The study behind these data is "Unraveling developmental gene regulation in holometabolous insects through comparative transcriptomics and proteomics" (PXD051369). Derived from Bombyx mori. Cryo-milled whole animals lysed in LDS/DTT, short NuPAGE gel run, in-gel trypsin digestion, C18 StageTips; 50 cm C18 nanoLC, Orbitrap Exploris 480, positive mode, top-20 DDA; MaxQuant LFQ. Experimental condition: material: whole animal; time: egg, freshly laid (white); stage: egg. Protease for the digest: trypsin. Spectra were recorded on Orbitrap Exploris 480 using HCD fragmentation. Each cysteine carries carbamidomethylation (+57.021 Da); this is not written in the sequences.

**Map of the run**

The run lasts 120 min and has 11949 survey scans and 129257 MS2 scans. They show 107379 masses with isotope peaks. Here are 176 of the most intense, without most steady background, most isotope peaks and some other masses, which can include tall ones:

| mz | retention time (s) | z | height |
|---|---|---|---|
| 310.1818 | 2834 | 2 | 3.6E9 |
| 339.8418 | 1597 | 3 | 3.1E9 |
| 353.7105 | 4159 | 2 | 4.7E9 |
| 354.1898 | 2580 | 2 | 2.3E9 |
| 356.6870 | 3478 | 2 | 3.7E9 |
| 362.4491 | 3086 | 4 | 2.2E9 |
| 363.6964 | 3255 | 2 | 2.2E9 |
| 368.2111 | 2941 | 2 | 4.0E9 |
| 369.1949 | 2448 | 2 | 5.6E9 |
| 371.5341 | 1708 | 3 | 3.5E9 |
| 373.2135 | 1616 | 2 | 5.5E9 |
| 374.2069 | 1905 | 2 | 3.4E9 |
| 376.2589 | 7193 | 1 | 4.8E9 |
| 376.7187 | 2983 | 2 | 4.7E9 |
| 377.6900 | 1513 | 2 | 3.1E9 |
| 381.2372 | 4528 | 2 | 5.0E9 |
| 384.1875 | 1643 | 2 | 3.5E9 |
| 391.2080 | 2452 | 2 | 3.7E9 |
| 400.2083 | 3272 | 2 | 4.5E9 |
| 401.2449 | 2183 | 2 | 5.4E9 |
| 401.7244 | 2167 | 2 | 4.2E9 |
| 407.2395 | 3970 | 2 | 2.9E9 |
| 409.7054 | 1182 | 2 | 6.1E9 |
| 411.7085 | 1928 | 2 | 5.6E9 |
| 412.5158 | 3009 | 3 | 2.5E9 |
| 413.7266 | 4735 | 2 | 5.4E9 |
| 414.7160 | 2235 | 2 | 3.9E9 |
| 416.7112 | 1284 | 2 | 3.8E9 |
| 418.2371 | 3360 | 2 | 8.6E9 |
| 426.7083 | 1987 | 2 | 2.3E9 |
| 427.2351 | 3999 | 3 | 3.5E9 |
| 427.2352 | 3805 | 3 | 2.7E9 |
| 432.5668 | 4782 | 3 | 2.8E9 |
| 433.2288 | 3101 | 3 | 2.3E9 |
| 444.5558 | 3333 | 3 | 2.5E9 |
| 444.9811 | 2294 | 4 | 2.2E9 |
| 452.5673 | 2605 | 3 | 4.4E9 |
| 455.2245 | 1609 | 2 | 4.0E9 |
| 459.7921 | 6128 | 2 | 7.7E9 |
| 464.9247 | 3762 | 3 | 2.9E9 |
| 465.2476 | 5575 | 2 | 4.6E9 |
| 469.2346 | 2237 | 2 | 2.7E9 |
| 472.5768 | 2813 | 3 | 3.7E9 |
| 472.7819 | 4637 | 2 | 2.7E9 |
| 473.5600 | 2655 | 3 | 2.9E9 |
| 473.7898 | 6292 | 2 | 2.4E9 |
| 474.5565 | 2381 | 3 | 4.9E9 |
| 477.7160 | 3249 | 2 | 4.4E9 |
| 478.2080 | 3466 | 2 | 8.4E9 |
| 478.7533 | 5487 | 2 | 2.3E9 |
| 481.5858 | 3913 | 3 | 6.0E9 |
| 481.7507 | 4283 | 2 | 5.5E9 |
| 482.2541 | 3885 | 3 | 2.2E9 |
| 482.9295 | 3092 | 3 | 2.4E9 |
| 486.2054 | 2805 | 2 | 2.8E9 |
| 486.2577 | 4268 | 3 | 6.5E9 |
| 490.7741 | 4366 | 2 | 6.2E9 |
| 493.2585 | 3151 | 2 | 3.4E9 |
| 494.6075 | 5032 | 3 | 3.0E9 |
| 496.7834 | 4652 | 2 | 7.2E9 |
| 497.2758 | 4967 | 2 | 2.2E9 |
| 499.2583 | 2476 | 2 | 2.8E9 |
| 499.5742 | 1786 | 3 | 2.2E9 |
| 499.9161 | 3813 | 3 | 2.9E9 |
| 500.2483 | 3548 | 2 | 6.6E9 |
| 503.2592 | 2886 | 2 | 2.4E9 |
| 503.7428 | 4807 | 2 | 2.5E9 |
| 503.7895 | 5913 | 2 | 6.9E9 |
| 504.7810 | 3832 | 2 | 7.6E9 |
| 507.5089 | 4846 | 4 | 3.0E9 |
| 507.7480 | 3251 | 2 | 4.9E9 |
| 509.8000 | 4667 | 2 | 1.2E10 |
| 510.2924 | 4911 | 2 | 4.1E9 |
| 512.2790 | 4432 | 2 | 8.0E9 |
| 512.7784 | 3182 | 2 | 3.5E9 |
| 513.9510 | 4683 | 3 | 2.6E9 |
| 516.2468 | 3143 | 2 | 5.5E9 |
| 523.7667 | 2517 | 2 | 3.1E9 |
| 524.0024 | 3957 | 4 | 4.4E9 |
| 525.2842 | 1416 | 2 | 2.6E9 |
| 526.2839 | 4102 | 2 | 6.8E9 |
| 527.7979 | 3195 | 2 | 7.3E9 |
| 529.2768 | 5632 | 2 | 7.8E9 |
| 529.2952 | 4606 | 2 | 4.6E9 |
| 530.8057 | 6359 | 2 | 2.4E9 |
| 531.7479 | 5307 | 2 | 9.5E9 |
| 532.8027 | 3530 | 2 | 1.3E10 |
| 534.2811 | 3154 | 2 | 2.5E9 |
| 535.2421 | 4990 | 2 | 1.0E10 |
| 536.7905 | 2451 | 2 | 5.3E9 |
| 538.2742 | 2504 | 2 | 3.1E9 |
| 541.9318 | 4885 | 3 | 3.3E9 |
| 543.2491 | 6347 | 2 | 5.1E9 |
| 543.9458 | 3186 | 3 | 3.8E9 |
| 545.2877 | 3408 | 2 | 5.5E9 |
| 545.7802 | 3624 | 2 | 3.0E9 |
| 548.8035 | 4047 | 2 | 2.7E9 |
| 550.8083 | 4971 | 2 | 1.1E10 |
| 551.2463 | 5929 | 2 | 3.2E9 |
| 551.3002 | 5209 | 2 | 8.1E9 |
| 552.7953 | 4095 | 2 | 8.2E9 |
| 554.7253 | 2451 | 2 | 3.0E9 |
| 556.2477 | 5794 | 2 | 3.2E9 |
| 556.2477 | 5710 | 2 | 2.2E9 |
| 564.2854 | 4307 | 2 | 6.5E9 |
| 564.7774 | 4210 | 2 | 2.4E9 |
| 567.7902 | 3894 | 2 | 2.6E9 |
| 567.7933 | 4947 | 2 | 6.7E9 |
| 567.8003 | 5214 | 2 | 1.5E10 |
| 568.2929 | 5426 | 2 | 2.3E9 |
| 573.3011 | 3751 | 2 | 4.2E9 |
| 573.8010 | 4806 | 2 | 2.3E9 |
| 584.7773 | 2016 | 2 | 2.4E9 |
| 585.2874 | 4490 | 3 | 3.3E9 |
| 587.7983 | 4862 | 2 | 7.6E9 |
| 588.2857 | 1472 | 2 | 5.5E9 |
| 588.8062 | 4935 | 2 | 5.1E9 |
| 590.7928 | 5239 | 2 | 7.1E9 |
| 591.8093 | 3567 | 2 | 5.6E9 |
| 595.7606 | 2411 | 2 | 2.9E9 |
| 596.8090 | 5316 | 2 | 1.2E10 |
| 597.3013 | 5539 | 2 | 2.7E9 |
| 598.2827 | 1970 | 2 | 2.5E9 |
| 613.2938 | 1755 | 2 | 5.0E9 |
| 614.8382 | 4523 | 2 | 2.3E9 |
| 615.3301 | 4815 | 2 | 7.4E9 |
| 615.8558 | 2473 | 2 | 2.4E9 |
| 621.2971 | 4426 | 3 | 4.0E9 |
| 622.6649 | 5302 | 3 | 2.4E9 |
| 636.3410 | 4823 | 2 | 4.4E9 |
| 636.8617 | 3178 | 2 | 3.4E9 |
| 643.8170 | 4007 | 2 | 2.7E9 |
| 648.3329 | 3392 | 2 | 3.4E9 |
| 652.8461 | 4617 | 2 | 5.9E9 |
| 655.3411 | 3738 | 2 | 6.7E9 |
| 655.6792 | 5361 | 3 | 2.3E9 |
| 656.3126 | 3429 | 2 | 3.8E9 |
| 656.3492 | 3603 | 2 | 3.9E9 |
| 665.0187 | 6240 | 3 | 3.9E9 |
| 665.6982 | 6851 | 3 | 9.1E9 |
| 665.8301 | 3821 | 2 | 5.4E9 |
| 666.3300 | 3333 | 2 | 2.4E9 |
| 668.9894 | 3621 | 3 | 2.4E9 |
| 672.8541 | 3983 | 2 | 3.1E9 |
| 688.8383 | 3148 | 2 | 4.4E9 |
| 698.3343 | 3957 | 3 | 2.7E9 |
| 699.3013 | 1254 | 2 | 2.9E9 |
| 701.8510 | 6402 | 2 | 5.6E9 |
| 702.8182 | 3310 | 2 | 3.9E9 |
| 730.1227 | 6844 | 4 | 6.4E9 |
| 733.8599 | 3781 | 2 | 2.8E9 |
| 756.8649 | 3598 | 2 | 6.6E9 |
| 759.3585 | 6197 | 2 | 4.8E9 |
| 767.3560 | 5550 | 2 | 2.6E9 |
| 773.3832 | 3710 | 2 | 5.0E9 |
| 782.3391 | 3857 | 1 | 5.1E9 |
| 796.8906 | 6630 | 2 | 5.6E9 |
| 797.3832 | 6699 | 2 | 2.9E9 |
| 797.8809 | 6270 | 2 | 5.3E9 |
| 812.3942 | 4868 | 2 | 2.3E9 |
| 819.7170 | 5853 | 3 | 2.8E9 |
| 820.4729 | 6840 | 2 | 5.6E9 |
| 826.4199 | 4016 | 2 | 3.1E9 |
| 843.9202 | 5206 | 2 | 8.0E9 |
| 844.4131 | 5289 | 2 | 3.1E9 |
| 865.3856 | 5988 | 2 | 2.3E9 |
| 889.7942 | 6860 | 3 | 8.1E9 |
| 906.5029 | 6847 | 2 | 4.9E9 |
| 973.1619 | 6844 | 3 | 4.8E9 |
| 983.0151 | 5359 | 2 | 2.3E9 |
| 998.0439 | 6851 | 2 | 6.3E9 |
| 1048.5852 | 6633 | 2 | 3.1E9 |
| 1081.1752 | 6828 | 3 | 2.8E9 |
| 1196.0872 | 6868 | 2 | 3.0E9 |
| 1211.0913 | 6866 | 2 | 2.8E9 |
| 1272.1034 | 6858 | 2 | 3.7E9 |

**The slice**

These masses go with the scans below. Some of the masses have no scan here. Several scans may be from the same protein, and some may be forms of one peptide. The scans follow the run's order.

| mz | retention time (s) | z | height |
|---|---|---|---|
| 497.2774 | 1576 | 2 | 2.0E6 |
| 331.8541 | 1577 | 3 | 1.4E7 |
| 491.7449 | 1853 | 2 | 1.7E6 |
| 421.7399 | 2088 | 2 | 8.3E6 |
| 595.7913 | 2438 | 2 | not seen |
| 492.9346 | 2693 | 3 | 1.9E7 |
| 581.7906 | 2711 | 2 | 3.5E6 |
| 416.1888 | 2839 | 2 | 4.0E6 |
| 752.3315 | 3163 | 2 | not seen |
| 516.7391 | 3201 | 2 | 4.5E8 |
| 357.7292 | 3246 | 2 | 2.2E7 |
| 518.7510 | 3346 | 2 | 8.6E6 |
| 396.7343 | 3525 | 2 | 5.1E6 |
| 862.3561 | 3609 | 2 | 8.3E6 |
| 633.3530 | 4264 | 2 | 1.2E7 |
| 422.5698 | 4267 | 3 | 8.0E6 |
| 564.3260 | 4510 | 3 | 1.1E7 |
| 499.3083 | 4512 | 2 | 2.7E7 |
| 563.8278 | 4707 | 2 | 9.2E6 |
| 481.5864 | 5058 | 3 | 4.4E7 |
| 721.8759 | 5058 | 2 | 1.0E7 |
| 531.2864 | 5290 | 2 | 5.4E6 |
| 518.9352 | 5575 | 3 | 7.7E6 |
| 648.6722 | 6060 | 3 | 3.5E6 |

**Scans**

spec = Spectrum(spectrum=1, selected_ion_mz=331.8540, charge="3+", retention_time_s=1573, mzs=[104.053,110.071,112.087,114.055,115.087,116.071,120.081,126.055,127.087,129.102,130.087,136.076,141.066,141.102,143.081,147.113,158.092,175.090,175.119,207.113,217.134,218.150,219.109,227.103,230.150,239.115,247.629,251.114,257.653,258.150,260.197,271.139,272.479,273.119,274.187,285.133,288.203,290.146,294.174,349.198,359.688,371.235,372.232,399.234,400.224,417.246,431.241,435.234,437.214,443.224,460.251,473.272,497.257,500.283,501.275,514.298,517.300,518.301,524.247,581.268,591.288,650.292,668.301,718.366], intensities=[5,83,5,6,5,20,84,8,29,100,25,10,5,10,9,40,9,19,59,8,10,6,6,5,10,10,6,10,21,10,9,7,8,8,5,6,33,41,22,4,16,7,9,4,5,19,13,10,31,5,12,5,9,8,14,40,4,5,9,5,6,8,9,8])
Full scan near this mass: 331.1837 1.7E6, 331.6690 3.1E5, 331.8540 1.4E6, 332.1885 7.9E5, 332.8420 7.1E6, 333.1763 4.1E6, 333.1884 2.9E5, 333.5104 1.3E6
Top hit: [Acetyl]-AHTKPEIR - high, 99%
From: Uncharacterized protein (A0A8R2AR60)
Labelled peaks: 110.071 imm H | 175.119 y1 | 514.298 y4 | 288.203 y2 | 294.174 y7^3 | 257.653 y4^2 | 417.246 y3 | 251.114 b2 | 158.092 y1-NH3 | 114.055 b1 | 112.087 imm R-NH3 | 399.234 y3-H2O

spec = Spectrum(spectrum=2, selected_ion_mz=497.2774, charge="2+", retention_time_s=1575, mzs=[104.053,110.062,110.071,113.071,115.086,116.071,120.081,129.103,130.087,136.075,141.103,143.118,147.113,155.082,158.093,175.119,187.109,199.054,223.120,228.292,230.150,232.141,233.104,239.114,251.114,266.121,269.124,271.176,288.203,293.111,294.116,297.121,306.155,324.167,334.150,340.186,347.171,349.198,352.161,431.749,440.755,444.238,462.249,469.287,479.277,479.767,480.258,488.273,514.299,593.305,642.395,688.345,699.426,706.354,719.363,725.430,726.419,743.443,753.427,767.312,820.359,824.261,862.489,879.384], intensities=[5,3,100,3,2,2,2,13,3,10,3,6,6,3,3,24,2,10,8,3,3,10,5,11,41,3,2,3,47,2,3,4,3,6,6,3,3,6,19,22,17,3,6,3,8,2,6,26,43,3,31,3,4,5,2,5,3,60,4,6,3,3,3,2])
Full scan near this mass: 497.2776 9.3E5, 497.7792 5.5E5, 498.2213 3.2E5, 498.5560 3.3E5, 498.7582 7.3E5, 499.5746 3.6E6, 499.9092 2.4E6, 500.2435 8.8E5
The same neutral mass as scan 1, at another charge and at about the same time. Recurring here: that scan's b2, y1, y2 and y4.
Top hit: [Acetyl]-AHTKPEIR - high, 99%
From: Uncharacterized protein (A0A8R2AR60)
Labelled peaks: 110.071 imm H | 743.443 y6 | 288.203 y2 | 514.299 y4 | 251.114 b2 | 642.395 y5 | 488.273 prec-H2O^2 | 175.119 y1 | 431.749 y7-H2O^2 | 352.161 b3 | 440.755 y7^2 | 239.114 int HT | 223.120 a2 | 324.167 a3 | 462.249 b4-H2O | 480.258 b4 | 334.150 b3-H2O | 233.104 b2-H2O | 725.430 y6-H2O | 706.354 b6 | 158.093 y1-NH3 | 726.419 y6-NH3 | 688.345 b6-H2O | 271.176 y2-NH3 | 340.186 int PEI | 862.489 y7-H2O | 230.150 int TK

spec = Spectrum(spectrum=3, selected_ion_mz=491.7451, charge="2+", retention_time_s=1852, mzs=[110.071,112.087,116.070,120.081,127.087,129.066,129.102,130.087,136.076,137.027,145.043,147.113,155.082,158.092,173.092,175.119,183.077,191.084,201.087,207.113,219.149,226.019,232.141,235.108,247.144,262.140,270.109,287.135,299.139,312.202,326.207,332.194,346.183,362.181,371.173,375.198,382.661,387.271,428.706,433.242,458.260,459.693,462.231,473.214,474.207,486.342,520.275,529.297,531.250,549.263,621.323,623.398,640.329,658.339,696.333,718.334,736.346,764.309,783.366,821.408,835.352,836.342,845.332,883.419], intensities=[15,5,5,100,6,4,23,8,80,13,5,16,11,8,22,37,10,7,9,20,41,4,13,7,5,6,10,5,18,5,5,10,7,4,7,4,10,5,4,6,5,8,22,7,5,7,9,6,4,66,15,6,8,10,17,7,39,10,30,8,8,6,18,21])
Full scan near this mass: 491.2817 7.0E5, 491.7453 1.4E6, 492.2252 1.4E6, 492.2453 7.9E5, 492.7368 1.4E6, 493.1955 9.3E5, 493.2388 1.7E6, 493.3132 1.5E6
Top hit: VFDTSTGQK - high, 99%
From: WD repeat domain phosphoinositide-interacting protein 3 (A0A8R2AKN8)
Labelled peaks: 120.081 imm F | 219.149 a2 | 736.346 y7 | 129.102 y1-H2O | 883.419 y8 | 147.113 y1 | 621.323 y6 | 332.194 y3 | 520.275 y5 | 130.087 y1-NH3 | 718.334 y7-H2O | 433.242 y4 | 247.144 b2 | 287.135 int TGQ

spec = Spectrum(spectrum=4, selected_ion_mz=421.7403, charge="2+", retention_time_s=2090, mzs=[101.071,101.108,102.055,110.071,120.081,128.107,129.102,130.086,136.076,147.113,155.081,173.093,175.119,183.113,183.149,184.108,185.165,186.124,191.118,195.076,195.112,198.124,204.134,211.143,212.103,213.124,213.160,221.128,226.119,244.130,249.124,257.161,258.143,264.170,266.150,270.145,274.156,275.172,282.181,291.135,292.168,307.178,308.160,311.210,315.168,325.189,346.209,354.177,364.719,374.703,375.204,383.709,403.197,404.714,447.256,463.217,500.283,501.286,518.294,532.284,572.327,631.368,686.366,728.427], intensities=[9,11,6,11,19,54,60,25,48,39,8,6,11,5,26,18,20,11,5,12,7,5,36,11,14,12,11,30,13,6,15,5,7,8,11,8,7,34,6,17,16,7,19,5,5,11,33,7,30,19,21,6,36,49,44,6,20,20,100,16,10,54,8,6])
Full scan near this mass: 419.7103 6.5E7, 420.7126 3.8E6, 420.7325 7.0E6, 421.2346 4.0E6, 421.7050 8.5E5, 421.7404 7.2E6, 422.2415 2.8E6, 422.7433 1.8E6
Top hit: NPLATAAGK - high, 99%
From: Small nuclear ribonucleoprotein Sm D2 (100036587, A3QVV0)
Labelled peaks: 518.294 y6 | 129.102 y1-H2O | 447.256 y5 | 147.113 y1 | 204.134 y2 | 275.172 y3 | 346.209 y4 | 364.719 y8^2 | 183.149 int PL-CO | 130.086 y1-NH3 | 500.283 y6-H2O | 308.160 b3-NH3 | 184.108 a2 | 212.103 b2 | 226.119 int ATA-H2O | 195.076 b2-NH3 | 186.124 y2-H2O | 325.189 b3 | 101.108 imm K | 211.143 int PL | 155.081 int AT-H2O | 258.143 y3-NH3 | 307.178 b3-H2O | 282.181 int PLA | 244.130 int ATA | 728.427 y8 | 173.093 int AT | 257.161 y3-H2O | 315.168 int ATAA

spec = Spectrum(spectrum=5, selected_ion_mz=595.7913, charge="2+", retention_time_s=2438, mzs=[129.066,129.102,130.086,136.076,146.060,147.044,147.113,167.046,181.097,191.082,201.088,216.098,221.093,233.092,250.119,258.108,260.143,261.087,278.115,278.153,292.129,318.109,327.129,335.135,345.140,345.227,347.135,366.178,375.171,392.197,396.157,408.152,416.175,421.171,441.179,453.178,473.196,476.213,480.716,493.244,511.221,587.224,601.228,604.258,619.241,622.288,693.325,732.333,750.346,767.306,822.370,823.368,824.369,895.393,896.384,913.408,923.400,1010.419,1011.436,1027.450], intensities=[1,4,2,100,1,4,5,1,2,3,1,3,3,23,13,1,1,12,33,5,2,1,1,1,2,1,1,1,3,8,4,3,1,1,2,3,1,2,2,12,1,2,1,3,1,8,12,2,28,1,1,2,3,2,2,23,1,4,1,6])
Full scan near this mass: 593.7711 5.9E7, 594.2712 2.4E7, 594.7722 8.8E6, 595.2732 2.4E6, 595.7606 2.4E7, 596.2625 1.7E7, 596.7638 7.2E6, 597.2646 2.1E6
Top hit: not identified
Some peaks fit a peptide that may have been co-isolated: YNYGAETNMK, 2+, precursor 595.76. Ions: 147.113 y1 | 278.115 b2 | 278.153 y2 | 392.197 y3 | 441.179 b3 | 493.244 y4 | 622.288 y5 | 693.325 y6 | 750.346 y7 | 913.408 y8 | 1027.450 y9

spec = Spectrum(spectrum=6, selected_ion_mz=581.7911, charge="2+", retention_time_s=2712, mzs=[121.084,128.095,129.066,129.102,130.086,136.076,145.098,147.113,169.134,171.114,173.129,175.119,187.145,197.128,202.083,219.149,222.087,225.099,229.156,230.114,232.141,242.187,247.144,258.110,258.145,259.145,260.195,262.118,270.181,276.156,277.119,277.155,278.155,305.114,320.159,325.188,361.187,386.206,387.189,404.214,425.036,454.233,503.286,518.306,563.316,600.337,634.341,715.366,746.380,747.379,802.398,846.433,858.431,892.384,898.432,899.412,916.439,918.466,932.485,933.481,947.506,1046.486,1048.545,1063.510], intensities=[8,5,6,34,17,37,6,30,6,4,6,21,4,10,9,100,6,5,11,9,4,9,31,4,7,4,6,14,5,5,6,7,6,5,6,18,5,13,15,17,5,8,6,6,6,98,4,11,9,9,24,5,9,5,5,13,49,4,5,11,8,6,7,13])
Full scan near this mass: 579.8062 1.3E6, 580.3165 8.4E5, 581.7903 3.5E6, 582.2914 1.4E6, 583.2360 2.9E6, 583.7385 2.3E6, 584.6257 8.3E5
Top hit: VFNSDPVQEK - high, 99%
From: WD repeat domain phosphoinositide-interacting protein 3 (A0A8R2AKN8)
Labelled peaks: 219.149 a2 | 600.337 y5 | 916.439 y8 | 129.102 y1-H2O | 247.144 b2 | 147.113 y1 | 802.398 y7 | 325.188 int PVQ | 130.086 y1-NH3 | 404.214 y3 | 387.189 y3-NH3 | 262.118 int FN | 899.412 y8-NH3 | 1063.510 y9 | 386.206 y3-H2O | 715.366 y6 | 197.128 int PV | 202.083 int NS | 230.114 int QE-CO | 454.233 int PVQE | 258.145 y2-H2O | 169.134 int PV-CO | 503.286 y4 | 1046.486 y9-NH3 | 898.432 y8-H2O | 276.156 y2 | 361.187 b3 | 258.110 int QE

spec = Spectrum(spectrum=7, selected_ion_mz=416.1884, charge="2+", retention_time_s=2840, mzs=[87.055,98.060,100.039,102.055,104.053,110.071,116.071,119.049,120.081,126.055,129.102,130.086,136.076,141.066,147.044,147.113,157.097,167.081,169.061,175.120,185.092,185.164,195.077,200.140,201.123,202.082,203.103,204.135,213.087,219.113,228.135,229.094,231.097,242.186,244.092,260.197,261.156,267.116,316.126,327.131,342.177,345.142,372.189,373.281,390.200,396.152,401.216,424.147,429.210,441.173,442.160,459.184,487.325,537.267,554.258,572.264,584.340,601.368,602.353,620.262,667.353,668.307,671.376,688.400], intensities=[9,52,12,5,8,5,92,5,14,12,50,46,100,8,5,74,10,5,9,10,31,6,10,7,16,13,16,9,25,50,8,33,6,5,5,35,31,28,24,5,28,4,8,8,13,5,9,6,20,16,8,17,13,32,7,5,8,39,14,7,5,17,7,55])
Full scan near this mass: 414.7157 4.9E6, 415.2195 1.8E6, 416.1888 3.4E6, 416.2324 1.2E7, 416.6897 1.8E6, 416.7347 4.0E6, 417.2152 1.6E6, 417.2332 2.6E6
Top hit: YMFEGGK - high, 99%
From: Uncharacterized protein (A0A8R2AR60)
Labelled peaks: 136.076 imm Y | 147.113 y1 | 129.102 y1-H2O | 130.086 y1-NH3 | 537.267 y5 | 261.156 y3 | 267.116 a2 | 668.307 y6 | 120.081 imm F | 390.200 y4 | 204.135 y2 | 104.053 imm M | 372.189 y4-H2O | 102.055 imm E | 244.092 int EGG

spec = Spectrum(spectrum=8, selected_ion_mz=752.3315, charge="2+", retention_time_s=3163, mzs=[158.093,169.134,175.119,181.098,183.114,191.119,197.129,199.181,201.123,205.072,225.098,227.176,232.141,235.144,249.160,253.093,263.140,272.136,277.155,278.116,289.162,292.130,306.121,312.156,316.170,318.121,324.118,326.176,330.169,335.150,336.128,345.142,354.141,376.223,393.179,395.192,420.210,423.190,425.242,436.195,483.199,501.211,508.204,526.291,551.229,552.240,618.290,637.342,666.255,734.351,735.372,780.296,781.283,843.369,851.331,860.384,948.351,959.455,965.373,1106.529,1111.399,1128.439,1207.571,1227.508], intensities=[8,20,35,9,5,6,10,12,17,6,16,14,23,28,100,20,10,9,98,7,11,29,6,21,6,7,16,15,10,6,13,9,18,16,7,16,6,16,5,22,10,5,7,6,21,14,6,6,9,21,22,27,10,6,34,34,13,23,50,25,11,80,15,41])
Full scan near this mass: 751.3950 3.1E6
Top hit: LYVYNANDDTCR - high, 99%
From: PDZ GRASP-type domain-containing protein (101740181, A0A8R2ALG2)
Labelled peaks: 249.160 a2 | 277.155 b2 | 1128.439 y9 | 965.373 y8 | 1227.508 y10 | 175.119 y1 | 851.331 y7 | 235.144 int YV-CO | 780.296 y6 | 436.195 y3 | 551.229 y4 | 376.223 b3 | 948.351 y8-NH3 | 1111.399 y9-NH3 | 263.140 int YV | 666.255 y5 | 158.093 y1-NH3 | 278.116 int YN | 318.121 y2-NH3 | 335.150 y2

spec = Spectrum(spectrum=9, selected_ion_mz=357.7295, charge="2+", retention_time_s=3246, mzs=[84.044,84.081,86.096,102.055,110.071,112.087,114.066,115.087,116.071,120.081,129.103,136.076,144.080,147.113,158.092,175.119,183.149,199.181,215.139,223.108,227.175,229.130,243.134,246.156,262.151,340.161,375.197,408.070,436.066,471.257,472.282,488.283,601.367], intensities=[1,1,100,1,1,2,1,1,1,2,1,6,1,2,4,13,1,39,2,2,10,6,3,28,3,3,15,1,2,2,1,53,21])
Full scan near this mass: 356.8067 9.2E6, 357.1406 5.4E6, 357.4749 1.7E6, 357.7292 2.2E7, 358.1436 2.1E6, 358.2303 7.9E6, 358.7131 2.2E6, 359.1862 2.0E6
Top hit: IINLGGK - medium, 70% or something else - very low, 30%
From: 5-oxoprolinase (A0A8R2GCF5), if the peptide is right
Labelled peaks: 86.096 imm L/I | 488.283 y5 | 199.181 a2 | 601.367 y6 | 227.175 b2 | 147.113 y1 | 471.257 y5-NH3 | 129.103 y1-H2O | 84.081 imm K-NH3

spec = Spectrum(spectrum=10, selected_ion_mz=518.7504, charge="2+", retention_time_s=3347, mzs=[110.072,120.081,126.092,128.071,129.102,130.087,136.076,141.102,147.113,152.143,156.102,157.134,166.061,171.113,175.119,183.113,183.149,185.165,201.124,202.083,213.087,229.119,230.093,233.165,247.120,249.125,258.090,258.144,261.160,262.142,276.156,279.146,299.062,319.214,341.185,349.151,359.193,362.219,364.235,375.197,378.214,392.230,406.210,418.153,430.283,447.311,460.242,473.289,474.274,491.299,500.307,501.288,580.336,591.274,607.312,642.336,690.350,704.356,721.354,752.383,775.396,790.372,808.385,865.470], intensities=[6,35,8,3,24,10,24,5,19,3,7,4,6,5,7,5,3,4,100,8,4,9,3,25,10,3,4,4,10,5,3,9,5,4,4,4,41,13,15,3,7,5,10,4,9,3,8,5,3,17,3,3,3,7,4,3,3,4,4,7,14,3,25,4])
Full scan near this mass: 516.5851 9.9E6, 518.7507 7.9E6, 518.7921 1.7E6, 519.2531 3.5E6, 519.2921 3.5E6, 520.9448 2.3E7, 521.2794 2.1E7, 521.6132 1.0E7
Top hit: DISNFTPDK - high, 99%
From: PSI domain-containing protein (A0A8R2GD22)
Labelled peaks: 201.124 a2 | 359.193 y3 | 120.081 imm F | 808.385 y7 | 129.102 y1-H2O | 147.113 y1 | 130.087 y1-NH3 | 229.119 b2 | 460.242 y4 | 202.083 int SN | 262.142 y2 | 213.087 int PD | 349.151 int SNF | 721.354 y6 | 607.312 y5 | 341.185 y3-H2O | 790.372 y7-H2O | 249.125 int FT

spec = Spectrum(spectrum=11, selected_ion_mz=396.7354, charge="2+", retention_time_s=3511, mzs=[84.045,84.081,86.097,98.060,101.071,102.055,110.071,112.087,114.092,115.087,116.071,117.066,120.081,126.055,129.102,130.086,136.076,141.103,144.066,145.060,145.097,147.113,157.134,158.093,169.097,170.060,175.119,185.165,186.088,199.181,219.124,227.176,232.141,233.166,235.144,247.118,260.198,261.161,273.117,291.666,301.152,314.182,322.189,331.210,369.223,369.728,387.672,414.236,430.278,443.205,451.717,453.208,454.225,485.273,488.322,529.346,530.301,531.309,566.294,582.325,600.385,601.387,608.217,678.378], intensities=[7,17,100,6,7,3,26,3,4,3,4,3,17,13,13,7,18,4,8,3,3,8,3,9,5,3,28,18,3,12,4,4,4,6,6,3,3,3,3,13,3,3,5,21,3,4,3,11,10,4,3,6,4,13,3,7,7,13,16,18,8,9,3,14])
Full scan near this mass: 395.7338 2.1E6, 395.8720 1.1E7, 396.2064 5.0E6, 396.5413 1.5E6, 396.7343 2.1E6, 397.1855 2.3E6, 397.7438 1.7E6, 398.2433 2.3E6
Top hit: SGQFLIK - fairly high, 85% or something else - very low, 15%
From: PSI domain-containing protein (A0A8R2GD22)
Labelled peaks: 86.097 imm L/I | 84.081 imm K-NH3 | 120.081 imm F | 129.102 y1-H2O | 147.113 y1 | 101.071 imm Q | 84.045 imm Q-NH3 | 130.086 y1-NH3 | 260.198 y2 | 145.060 b2 | 117.066 a2 | 273.117 b3

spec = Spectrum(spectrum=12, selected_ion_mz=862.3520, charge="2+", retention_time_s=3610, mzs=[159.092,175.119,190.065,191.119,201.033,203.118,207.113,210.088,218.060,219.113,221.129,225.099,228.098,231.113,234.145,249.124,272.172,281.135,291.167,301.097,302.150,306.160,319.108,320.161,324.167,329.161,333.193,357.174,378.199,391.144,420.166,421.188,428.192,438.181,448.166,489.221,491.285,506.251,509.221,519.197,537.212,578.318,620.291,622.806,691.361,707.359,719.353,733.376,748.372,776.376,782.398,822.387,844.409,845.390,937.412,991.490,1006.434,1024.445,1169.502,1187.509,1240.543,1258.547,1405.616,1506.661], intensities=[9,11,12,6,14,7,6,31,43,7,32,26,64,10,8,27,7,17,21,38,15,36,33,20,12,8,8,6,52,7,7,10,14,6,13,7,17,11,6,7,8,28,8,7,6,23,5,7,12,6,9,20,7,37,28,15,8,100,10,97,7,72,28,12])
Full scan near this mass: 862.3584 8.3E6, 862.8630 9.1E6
Top hit: GCTFAYSDDESLSGSK - fairly high, 90%
From: Uncharacterized protein (A0A8R2AR60)
Labelled peaks: 1024.445 y10 | 1187.509 y11 | 1258.547 y12 | 378.199 y4 | 218.060 b2 | 301.097 b3-H2O | 319.108 b3 | 221.129 int TF-CO | 578.318 y6 | 937.412 y9 | 1405.616 y13 | 249.124 int TF | 707.359 y7 | 291.167 y3 | 822.387 y8 | 320.161 int TFA | 491.285 y5 | 302.150 int TFA-H2O | 448.166 b4-H2O | 1506.661 y14 | 190.065 a2 | 1169.502 y11-H2O | 231.113 int TF-H2O | 537.212 b5 | 234.145 y2 | 1006.434 y10-H2O | 1240.543 y12-H2O | 219.113 int FA | 509.221 a5 | 191.119 int FA-CO

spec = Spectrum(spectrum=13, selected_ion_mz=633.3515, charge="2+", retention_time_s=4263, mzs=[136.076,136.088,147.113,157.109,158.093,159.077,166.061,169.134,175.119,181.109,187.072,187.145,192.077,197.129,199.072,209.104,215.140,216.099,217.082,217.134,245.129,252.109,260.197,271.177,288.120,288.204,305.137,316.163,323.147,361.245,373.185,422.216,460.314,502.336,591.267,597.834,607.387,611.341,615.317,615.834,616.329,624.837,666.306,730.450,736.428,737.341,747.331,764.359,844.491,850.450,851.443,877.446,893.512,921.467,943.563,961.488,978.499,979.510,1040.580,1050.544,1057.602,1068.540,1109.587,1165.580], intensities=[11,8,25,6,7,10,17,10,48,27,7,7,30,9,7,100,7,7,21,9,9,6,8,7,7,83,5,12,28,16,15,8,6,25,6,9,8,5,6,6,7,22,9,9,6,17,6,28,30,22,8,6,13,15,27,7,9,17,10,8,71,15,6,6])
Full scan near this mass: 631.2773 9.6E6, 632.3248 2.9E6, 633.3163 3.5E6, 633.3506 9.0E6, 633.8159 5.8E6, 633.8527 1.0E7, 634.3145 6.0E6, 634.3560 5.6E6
Top hit: AHNVNTLLDLR - high, 99%
From: Uncharacterized protein (A0A8R2AR60)
Labelled peaks: 209.104 b2 | 288.204 y2 | 1057.602 y9 | 175.119 y1 | 844.491 y7 | 323.147 b3 | 943.563 y8 | 181.109 a2 | 624.837 prec-NH3^2 | 1040.580 y9-NH3 | 597.834 y10^2 | 978.499 b9 | 197.129 int TL-H2O | 730.450 y6 | 422.216 b4 | 215.140 int TL | 187.145 int TL-CO | 271.177 y2-NH3 | 158.093 y1-NH3 | 216.099 int NT | 252.109 int HN | 157.109 y1-H2O | 305.137 b3-H2O

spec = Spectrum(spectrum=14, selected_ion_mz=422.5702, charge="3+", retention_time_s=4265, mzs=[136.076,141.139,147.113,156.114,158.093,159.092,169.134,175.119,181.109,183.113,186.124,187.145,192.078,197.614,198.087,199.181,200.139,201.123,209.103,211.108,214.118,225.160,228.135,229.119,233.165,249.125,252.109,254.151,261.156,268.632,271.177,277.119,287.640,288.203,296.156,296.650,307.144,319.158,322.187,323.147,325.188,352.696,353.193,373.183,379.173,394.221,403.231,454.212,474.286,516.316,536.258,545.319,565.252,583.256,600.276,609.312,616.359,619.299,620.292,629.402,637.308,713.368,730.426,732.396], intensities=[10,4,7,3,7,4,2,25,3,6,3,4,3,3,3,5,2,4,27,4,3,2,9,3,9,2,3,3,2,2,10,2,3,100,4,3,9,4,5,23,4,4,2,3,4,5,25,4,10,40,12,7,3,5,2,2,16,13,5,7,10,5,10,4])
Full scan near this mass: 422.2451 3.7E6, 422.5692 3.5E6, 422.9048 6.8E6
The same neutral mass as scan 13, at another charge and at about the same time. Shared peaks include scan 13's b2, b3, y1 and y2.
Top hit: AHNVNTLLDLR - high, 99%
From: Uncharacterized protein (A0A8R2AR60)
Labelled peaks: 288.203 y2 | 516.316 y4 | 209.103 b2 | 403.231 y3 | 175.119 y1 | 323.147 b3 | 619.299 b6-H2O | 536.258 b5 | 637.308 b6 | 271.177 y2-NH3 | 629.402 y5 | 158.093 y1-NH3 | 201.123 int LD-CO | 319.158 b6^2 | 252.109 int HN | 214.118 int NV | 181.109 a2 | 186.124 int NV-CO | 229.119 int LD | 609.312 a6 | 268.632 b5^2

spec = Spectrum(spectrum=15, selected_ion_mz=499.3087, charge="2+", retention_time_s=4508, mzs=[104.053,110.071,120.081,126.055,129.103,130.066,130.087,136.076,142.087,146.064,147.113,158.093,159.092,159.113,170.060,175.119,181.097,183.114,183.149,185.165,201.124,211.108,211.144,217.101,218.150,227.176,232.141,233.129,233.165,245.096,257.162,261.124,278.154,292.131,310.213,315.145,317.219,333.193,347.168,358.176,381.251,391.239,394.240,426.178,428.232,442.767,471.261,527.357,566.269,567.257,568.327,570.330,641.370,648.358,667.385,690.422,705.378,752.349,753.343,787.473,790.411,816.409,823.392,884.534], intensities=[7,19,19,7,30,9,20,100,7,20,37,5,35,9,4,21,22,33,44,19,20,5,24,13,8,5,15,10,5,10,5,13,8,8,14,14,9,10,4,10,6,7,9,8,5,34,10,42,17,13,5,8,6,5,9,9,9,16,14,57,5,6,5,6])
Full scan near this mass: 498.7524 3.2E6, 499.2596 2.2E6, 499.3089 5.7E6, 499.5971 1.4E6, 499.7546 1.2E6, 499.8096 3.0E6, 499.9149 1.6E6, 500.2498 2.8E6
Top hit: LPPYPIVAK - high, 99%
From: Uncharacterized protein (A0A8R2AR60)
Labelled peaks: 136.076 imm Y | 787.473 y7 | 183.149 a2 | 527.357 y5 | 147.113 y1 | 442.767 y8^2 | 129.103 y1-H2O | 211.144 b2 | 130.087 y1-NH3 | 201.124 y2-NH3 | 310.213 int PIV | 261.124 int PY | 471.261 b4 | 233.129 int PY-CO | 358.176 int PPY | 317.219 y3 | 394.240 y7^2 | 667.385 int PPYPIV | 690.422 y6 | 570.330 int PYPIV | 218.150 y2 | 641.370 int PYPIVA | 884.534 y8 | 381.251 int PIVA

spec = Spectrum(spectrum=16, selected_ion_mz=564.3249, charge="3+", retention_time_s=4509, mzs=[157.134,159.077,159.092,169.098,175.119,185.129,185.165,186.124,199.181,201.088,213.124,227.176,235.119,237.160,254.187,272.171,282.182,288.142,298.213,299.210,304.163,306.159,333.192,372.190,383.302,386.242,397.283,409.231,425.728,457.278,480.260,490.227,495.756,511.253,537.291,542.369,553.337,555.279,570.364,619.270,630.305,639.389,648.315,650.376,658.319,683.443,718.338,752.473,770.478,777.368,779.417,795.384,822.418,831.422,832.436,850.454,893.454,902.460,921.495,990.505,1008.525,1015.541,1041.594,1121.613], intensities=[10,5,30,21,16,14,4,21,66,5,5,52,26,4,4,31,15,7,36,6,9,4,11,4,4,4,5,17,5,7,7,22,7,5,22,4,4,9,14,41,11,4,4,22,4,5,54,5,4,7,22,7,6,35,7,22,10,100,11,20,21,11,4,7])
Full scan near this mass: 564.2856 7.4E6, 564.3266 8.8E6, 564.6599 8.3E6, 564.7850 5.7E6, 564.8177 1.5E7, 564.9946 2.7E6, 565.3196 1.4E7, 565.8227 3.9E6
Top hit: unknown
Some peaks fit a peptide that may have been co-isolated: LLALVEGEER, 2+, precursor 564.81. Ions: 175.119 y1 | 227.176 b2 | 298.213 b3 | 304.163 y2 | 490.227 y4 | 619.270 y5 | 718.338 y6 | 831.422 y7 | 902.460 y8 | 1015.541 y9

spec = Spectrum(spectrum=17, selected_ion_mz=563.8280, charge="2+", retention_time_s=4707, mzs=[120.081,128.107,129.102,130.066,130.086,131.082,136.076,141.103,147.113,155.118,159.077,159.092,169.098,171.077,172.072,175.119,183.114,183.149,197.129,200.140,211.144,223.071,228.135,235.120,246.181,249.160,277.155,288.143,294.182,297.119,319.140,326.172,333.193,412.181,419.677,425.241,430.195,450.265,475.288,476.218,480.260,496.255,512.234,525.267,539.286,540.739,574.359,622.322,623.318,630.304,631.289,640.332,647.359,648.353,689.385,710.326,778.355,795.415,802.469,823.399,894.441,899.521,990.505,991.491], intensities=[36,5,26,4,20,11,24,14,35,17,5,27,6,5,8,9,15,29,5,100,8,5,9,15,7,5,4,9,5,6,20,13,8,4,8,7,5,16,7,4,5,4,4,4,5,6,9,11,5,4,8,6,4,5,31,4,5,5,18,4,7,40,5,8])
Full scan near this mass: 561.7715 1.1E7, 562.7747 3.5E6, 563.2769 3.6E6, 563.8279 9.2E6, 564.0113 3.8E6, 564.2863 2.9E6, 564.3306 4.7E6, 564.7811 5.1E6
Top hit: NIPIDVNTIK - high, 99%
From: PSI domain-containing protein (A0A8R2GD22)
Labelled peaks: 200.140 a2 | 899.521 y8 | 147.113 y1 | 689.385 y6 | 129.102 y1-H2O | 130.086 y1-NH3 | 802.469 y7 | 450.265 y8^2 | 326.172 int PID | 228.135 b2 | 574.359 y5 | 425.241 int PIDV | 475.288 y4 | 640.332 int PIDVNT | 539.286 int PIDVN | 430.195 int DVNT

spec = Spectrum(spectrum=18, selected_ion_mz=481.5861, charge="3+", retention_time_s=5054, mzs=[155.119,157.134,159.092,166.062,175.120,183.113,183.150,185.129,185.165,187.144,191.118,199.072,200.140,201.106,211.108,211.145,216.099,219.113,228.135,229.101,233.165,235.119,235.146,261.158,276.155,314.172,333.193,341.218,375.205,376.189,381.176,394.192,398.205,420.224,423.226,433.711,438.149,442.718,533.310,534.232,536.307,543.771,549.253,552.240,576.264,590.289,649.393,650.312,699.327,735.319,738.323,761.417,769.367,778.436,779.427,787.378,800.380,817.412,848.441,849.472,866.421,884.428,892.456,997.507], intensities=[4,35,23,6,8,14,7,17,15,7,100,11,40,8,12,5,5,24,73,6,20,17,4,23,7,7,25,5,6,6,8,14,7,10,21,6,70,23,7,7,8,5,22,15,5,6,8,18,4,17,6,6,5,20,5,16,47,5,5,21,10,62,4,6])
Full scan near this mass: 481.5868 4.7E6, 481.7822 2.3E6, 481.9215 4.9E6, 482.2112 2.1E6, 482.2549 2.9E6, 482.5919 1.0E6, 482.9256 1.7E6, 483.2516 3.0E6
Top hit: AFLNLPHTSEWK - high, 99%
From: Uncharacterized protein (A0A8R2AR60)
Labelled peaks: 191.118 a2 | 884.428 y7 | 333.193 y2 | 219.113 b2 | 442.718 y7^2 | 159.092 imm W | 650.312 y5 | 787.378 y6 | 552.240 int PHTSE | 394.192 y6^2 | 866.421 y7-H2O | 201.106 b2-H2O | 738.323 int PHTSEW | 997.507 y8 | 433.711 y7-H2O^2 | 375.205 int FLN | 769.367 y6-H2O | 341.218 int LNL
Probably co-isolated: LAELIFEK, 2+, precursor 481.78. Ions: 185.129 b2 | 276.155 y2 | 314.172 b3 | 423.226 y3 | 536.307 y4 | 649.393 y5 | 778.436 y6 | 849.472 y7

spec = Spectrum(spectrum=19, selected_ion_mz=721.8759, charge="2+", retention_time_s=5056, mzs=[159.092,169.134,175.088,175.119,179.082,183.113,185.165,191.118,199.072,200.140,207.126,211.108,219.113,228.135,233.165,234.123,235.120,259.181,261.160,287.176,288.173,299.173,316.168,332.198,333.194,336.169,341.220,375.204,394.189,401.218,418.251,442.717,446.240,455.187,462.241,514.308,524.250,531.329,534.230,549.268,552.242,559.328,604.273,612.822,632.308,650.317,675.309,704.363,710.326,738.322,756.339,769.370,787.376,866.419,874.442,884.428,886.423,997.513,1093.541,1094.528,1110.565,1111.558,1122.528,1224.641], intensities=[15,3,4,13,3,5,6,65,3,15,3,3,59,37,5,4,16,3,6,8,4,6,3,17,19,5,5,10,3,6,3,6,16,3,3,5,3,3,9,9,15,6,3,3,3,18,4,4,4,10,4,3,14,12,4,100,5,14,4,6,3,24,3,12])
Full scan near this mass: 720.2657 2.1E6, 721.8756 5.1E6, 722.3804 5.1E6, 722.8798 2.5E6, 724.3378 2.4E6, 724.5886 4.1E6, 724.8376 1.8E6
The same neutral mass as scan 18, in a different charge state and at about the same time. Recurring here: that scan's b2, y2, y5, y6, y6^2, y7, y7^2 and y8.
Top hit: AFLNLPHTSEWK - high, 99%
From: Uncharacterized protein (A0A8R2AR60)
Labelled peaks: 884.428 y7 | 191.118 a2 | 219.113 b2 | 228.135 int LN | 1111.558 y9 | 333.194 y2 | 650.317 y5 | 332.198 b3 | 446.240 b4 | 235.120 int PH | 552.242 int PHTSE | 159.092 imm W | 200.140 int LN-CO | 787.376 y6 | 997.513 y8 | 1224.641 y10 | 866.419 y7-H2O | 738.322 int PHTSEW | 375.204 int FLN | 549.268 y4 | 559.328 b5 | 442.717 y7^2 | 261.160 int FL | 1094.528 y9-NH3 | 341.220 int LNL | 233.165 int FL-CO | 336.169 int PHT | 1093.541 b10-NH3 | 632.308 y5-H2O | 612.822 y10^2 | 1110.565 b10 | 769.370 y6-H2O | 462.241 y3 | 316.168 y2-NH3 | 207.126 int PH-CO | 394.189 y6^2 | 455.187 int HTSE | 531.329 a5

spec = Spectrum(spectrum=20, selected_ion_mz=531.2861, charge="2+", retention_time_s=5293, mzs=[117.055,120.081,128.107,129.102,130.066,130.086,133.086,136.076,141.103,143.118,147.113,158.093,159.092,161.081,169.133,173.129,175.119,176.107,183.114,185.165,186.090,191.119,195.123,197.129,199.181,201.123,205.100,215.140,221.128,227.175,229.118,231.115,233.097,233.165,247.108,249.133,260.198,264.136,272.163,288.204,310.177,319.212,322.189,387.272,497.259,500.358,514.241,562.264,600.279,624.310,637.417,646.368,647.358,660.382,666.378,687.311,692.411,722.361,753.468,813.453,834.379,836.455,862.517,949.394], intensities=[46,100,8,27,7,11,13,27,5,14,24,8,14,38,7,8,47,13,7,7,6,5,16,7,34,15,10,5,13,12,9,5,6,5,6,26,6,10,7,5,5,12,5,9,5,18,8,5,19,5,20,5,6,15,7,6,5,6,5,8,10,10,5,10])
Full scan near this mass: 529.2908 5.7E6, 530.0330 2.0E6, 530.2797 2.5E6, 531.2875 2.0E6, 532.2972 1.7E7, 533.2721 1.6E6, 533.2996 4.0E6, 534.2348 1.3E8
Top hit: FTFAATLYK - high, 98%
From: PSI domain-containing protein (A0A8R2GD22)
Labelled peaks: 120.081 imm F | 136.076 imm Y | 129.102 y1-H2O | 147.113 y1 | 221.128 a2 | 130.086 y1-NH3 | 813.453 y7 | 666.378 y6 | 231.115 b2-H2O | 310.177 y2

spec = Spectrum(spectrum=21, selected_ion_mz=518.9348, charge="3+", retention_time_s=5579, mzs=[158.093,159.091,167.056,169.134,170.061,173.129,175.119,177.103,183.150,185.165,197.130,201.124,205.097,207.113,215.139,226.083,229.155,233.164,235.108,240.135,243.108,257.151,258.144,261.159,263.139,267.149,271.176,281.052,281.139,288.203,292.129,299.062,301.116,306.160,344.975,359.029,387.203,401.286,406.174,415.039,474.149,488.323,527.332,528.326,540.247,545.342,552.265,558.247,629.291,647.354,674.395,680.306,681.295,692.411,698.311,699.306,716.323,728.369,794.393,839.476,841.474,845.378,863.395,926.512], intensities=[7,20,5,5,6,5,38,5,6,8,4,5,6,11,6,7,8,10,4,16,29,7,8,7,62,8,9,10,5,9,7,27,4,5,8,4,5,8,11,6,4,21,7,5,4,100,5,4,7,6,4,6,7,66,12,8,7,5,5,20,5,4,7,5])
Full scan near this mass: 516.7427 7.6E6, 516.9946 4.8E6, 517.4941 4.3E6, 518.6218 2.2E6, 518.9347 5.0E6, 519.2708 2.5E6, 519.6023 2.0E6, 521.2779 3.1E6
Top hit: EKGENASFFGSLLR - high, 99%
From: Uncharacterized protein (A0A8R2AR60)
Labelled peaks: 545.342 y5 | 692.411 y6 | 175.119 y1 | 488.323 y4 | 839.476 y7 | 240.135 b2-H2O | 698.311 b7-H2O | 207.113 int SF-CO | 271.176 y2-NH3 | 288.203 y2 | 699.306 b7-NH3 | 258.144 b2 | 401.286 y3 | 863.395 b8 | 629.291 b6 | 292.129 int FGS | 158.093 y1-NH3 | 527.332 y5-H2O | 716.323 b7 | 205.097 int FG | 177.103 int FG-CO | 926.512 y8 | 173.129 int SL-CO | 201.124 int SL | 558.247 b5 | 301.116 int GEN | 674.395 y6-H2O | 235.108 int SF | 540.247 b5-H2O | 845.378 b8-H2O

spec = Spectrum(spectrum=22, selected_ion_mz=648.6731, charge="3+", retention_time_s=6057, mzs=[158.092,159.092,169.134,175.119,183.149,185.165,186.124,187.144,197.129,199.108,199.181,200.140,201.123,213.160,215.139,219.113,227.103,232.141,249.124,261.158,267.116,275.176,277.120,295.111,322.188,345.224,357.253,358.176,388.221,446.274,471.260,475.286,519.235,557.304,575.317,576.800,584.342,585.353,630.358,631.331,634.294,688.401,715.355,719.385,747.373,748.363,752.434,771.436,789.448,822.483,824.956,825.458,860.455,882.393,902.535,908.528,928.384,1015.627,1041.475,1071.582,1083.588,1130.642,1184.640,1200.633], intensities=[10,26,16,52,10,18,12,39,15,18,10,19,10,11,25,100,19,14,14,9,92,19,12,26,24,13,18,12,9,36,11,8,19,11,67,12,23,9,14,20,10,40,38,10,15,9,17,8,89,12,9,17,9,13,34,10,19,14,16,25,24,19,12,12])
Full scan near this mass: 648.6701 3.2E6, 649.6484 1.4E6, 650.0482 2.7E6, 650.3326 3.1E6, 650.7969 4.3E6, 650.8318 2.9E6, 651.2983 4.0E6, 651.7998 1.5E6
Top hit: YMFEGGKDIITLETLGR with an M+1 precursor - high, 99%
From: Uncharacterized protein (A0A8R2AR60)
Labelled peaks: 267.116 a2 | 789.448 y7 | 575.317 y5 | 175.119 y1 | 688.401 y6 | 187.144 int IT-CO | 446.274 y4 | 902.535 y8 | 295.111 b2 | 215.139 int IT | 928.384 b8 | 1130.642 y10 | 825.458 y15^2+i | 1041.475 b9 | 197.129 int IT-H2O | 249.124 int FE-CO | 232.141 y2 | 1015.627 y9 | 345.224 y3 | 186.124 int GK | 277.120 int FE | 358.176 int GGKD | 557.304 y5-H2O | 158.092 y1-NH3 | 824.956 y15^2 | 771.436 y7-H2O

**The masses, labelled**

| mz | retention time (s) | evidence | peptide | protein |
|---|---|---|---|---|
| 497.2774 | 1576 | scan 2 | [Acetyl]-AHTKPEIR | Uncharacterized protein (A0A8R2AR60) |
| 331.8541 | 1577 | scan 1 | [Acetyl]-AHTKPEIR | Uncharacterized protein (A0A8R2AR60) |
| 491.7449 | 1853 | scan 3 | VFDTSTGQK | WD repeat domain phosphoinositide-interacting protein 3 (A0A8R2AKN8) |
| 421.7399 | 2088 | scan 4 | NPLATAAGK | Small nuclear ribonucleoprotein Sm D2 (A3QVV0) |
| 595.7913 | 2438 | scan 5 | unknown | - |
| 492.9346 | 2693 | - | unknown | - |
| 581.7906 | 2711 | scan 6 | VFNSDPVQEK | WD repeat domain phosphoinositide-interacting protein 3 (A0A8R2AKN8) |
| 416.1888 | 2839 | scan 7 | YMFEGGK | Uncharacterized protein (A0A8R2AR60) |
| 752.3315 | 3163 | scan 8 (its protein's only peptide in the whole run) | LYVYNANDDTCR | PDZ GRASP-type domain-containing protein (A0A8R2ALG2) (rests on one peptide) |
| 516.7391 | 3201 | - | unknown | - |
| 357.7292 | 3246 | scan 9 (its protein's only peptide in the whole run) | IINLGGK (uncertain) | 5-oxoprolinase (A0A8R2GCF5), if the peptide is right (rests on one peptide) |
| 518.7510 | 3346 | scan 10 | DISNFTPDK | PSI domain-containing protein (A0A8R2GD22) |
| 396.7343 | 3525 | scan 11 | SGQFLIK | PSI domain-containing protein (A0A8R2GD22) |
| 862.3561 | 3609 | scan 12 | GCTFAYSDDESLSGSK | Uncharacterized protein (A0A8R2AR60) |
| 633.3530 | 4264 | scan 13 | AHNVNTLLDLR | Uncharacterized protein (A0A8R2AR60) |
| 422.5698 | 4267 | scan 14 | AHNVNTLLDLR | Uncharacterized protein (A0A8R2AR60) |
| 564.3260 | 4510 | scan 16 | unknown | - |
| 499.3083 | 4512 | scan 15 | LPPYPIVAK | Uncharacterized protein (A0A8R2AR60) |
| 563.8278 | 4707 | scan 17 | NIPIDVNTIK | PSI domain-containing protein (A0A8R2GD22) |
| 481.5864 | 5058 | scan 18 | AFLNLPHTSEWK | Uncharacterized protein (A0A8R2AR60) |
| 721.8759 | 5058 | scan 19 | AFLNLPHTSEWK | Uncharacterized protein (A0A8R2AR60) |
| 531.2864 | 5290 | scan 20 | FTFAATLYK | PSI domain-containing protein (A0A8R2GD22) |
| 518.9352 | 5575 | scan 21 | EKGENASFFGSLLR | Uncharacterized protein (A0A8R2AR60) |
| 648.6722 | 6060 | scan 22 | YMFEGGKDIITLETLGR with an M+1 precursor | Uncharacterized protein (A0A8R2AR60) |

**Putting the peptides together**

- Scans 1, 2, 7, 12, 13, 14, 15, 18, 19, 21 and 22: 8 peptides of Uncharacterized protein (A0A8R2AR60). These scans cover residues 2-9, 116-142, 150-163, 195-220 and 234-245 of its 284 residues.
- Scans 3 and 6: 2 peptides of WD repeat domain phosphoinositide-interacting protein 3 (A0A8R2AKN8). These scans cover residues 35-44 and 217-225 of its 348 residues.
- Scans 10, 11, 17 and 20: 4 peptides of PSI domain-containing protein (A0A8R2GD22). These scans cover residues 143-151, 291-299, 309-318 and 505-511 of its 533 residues.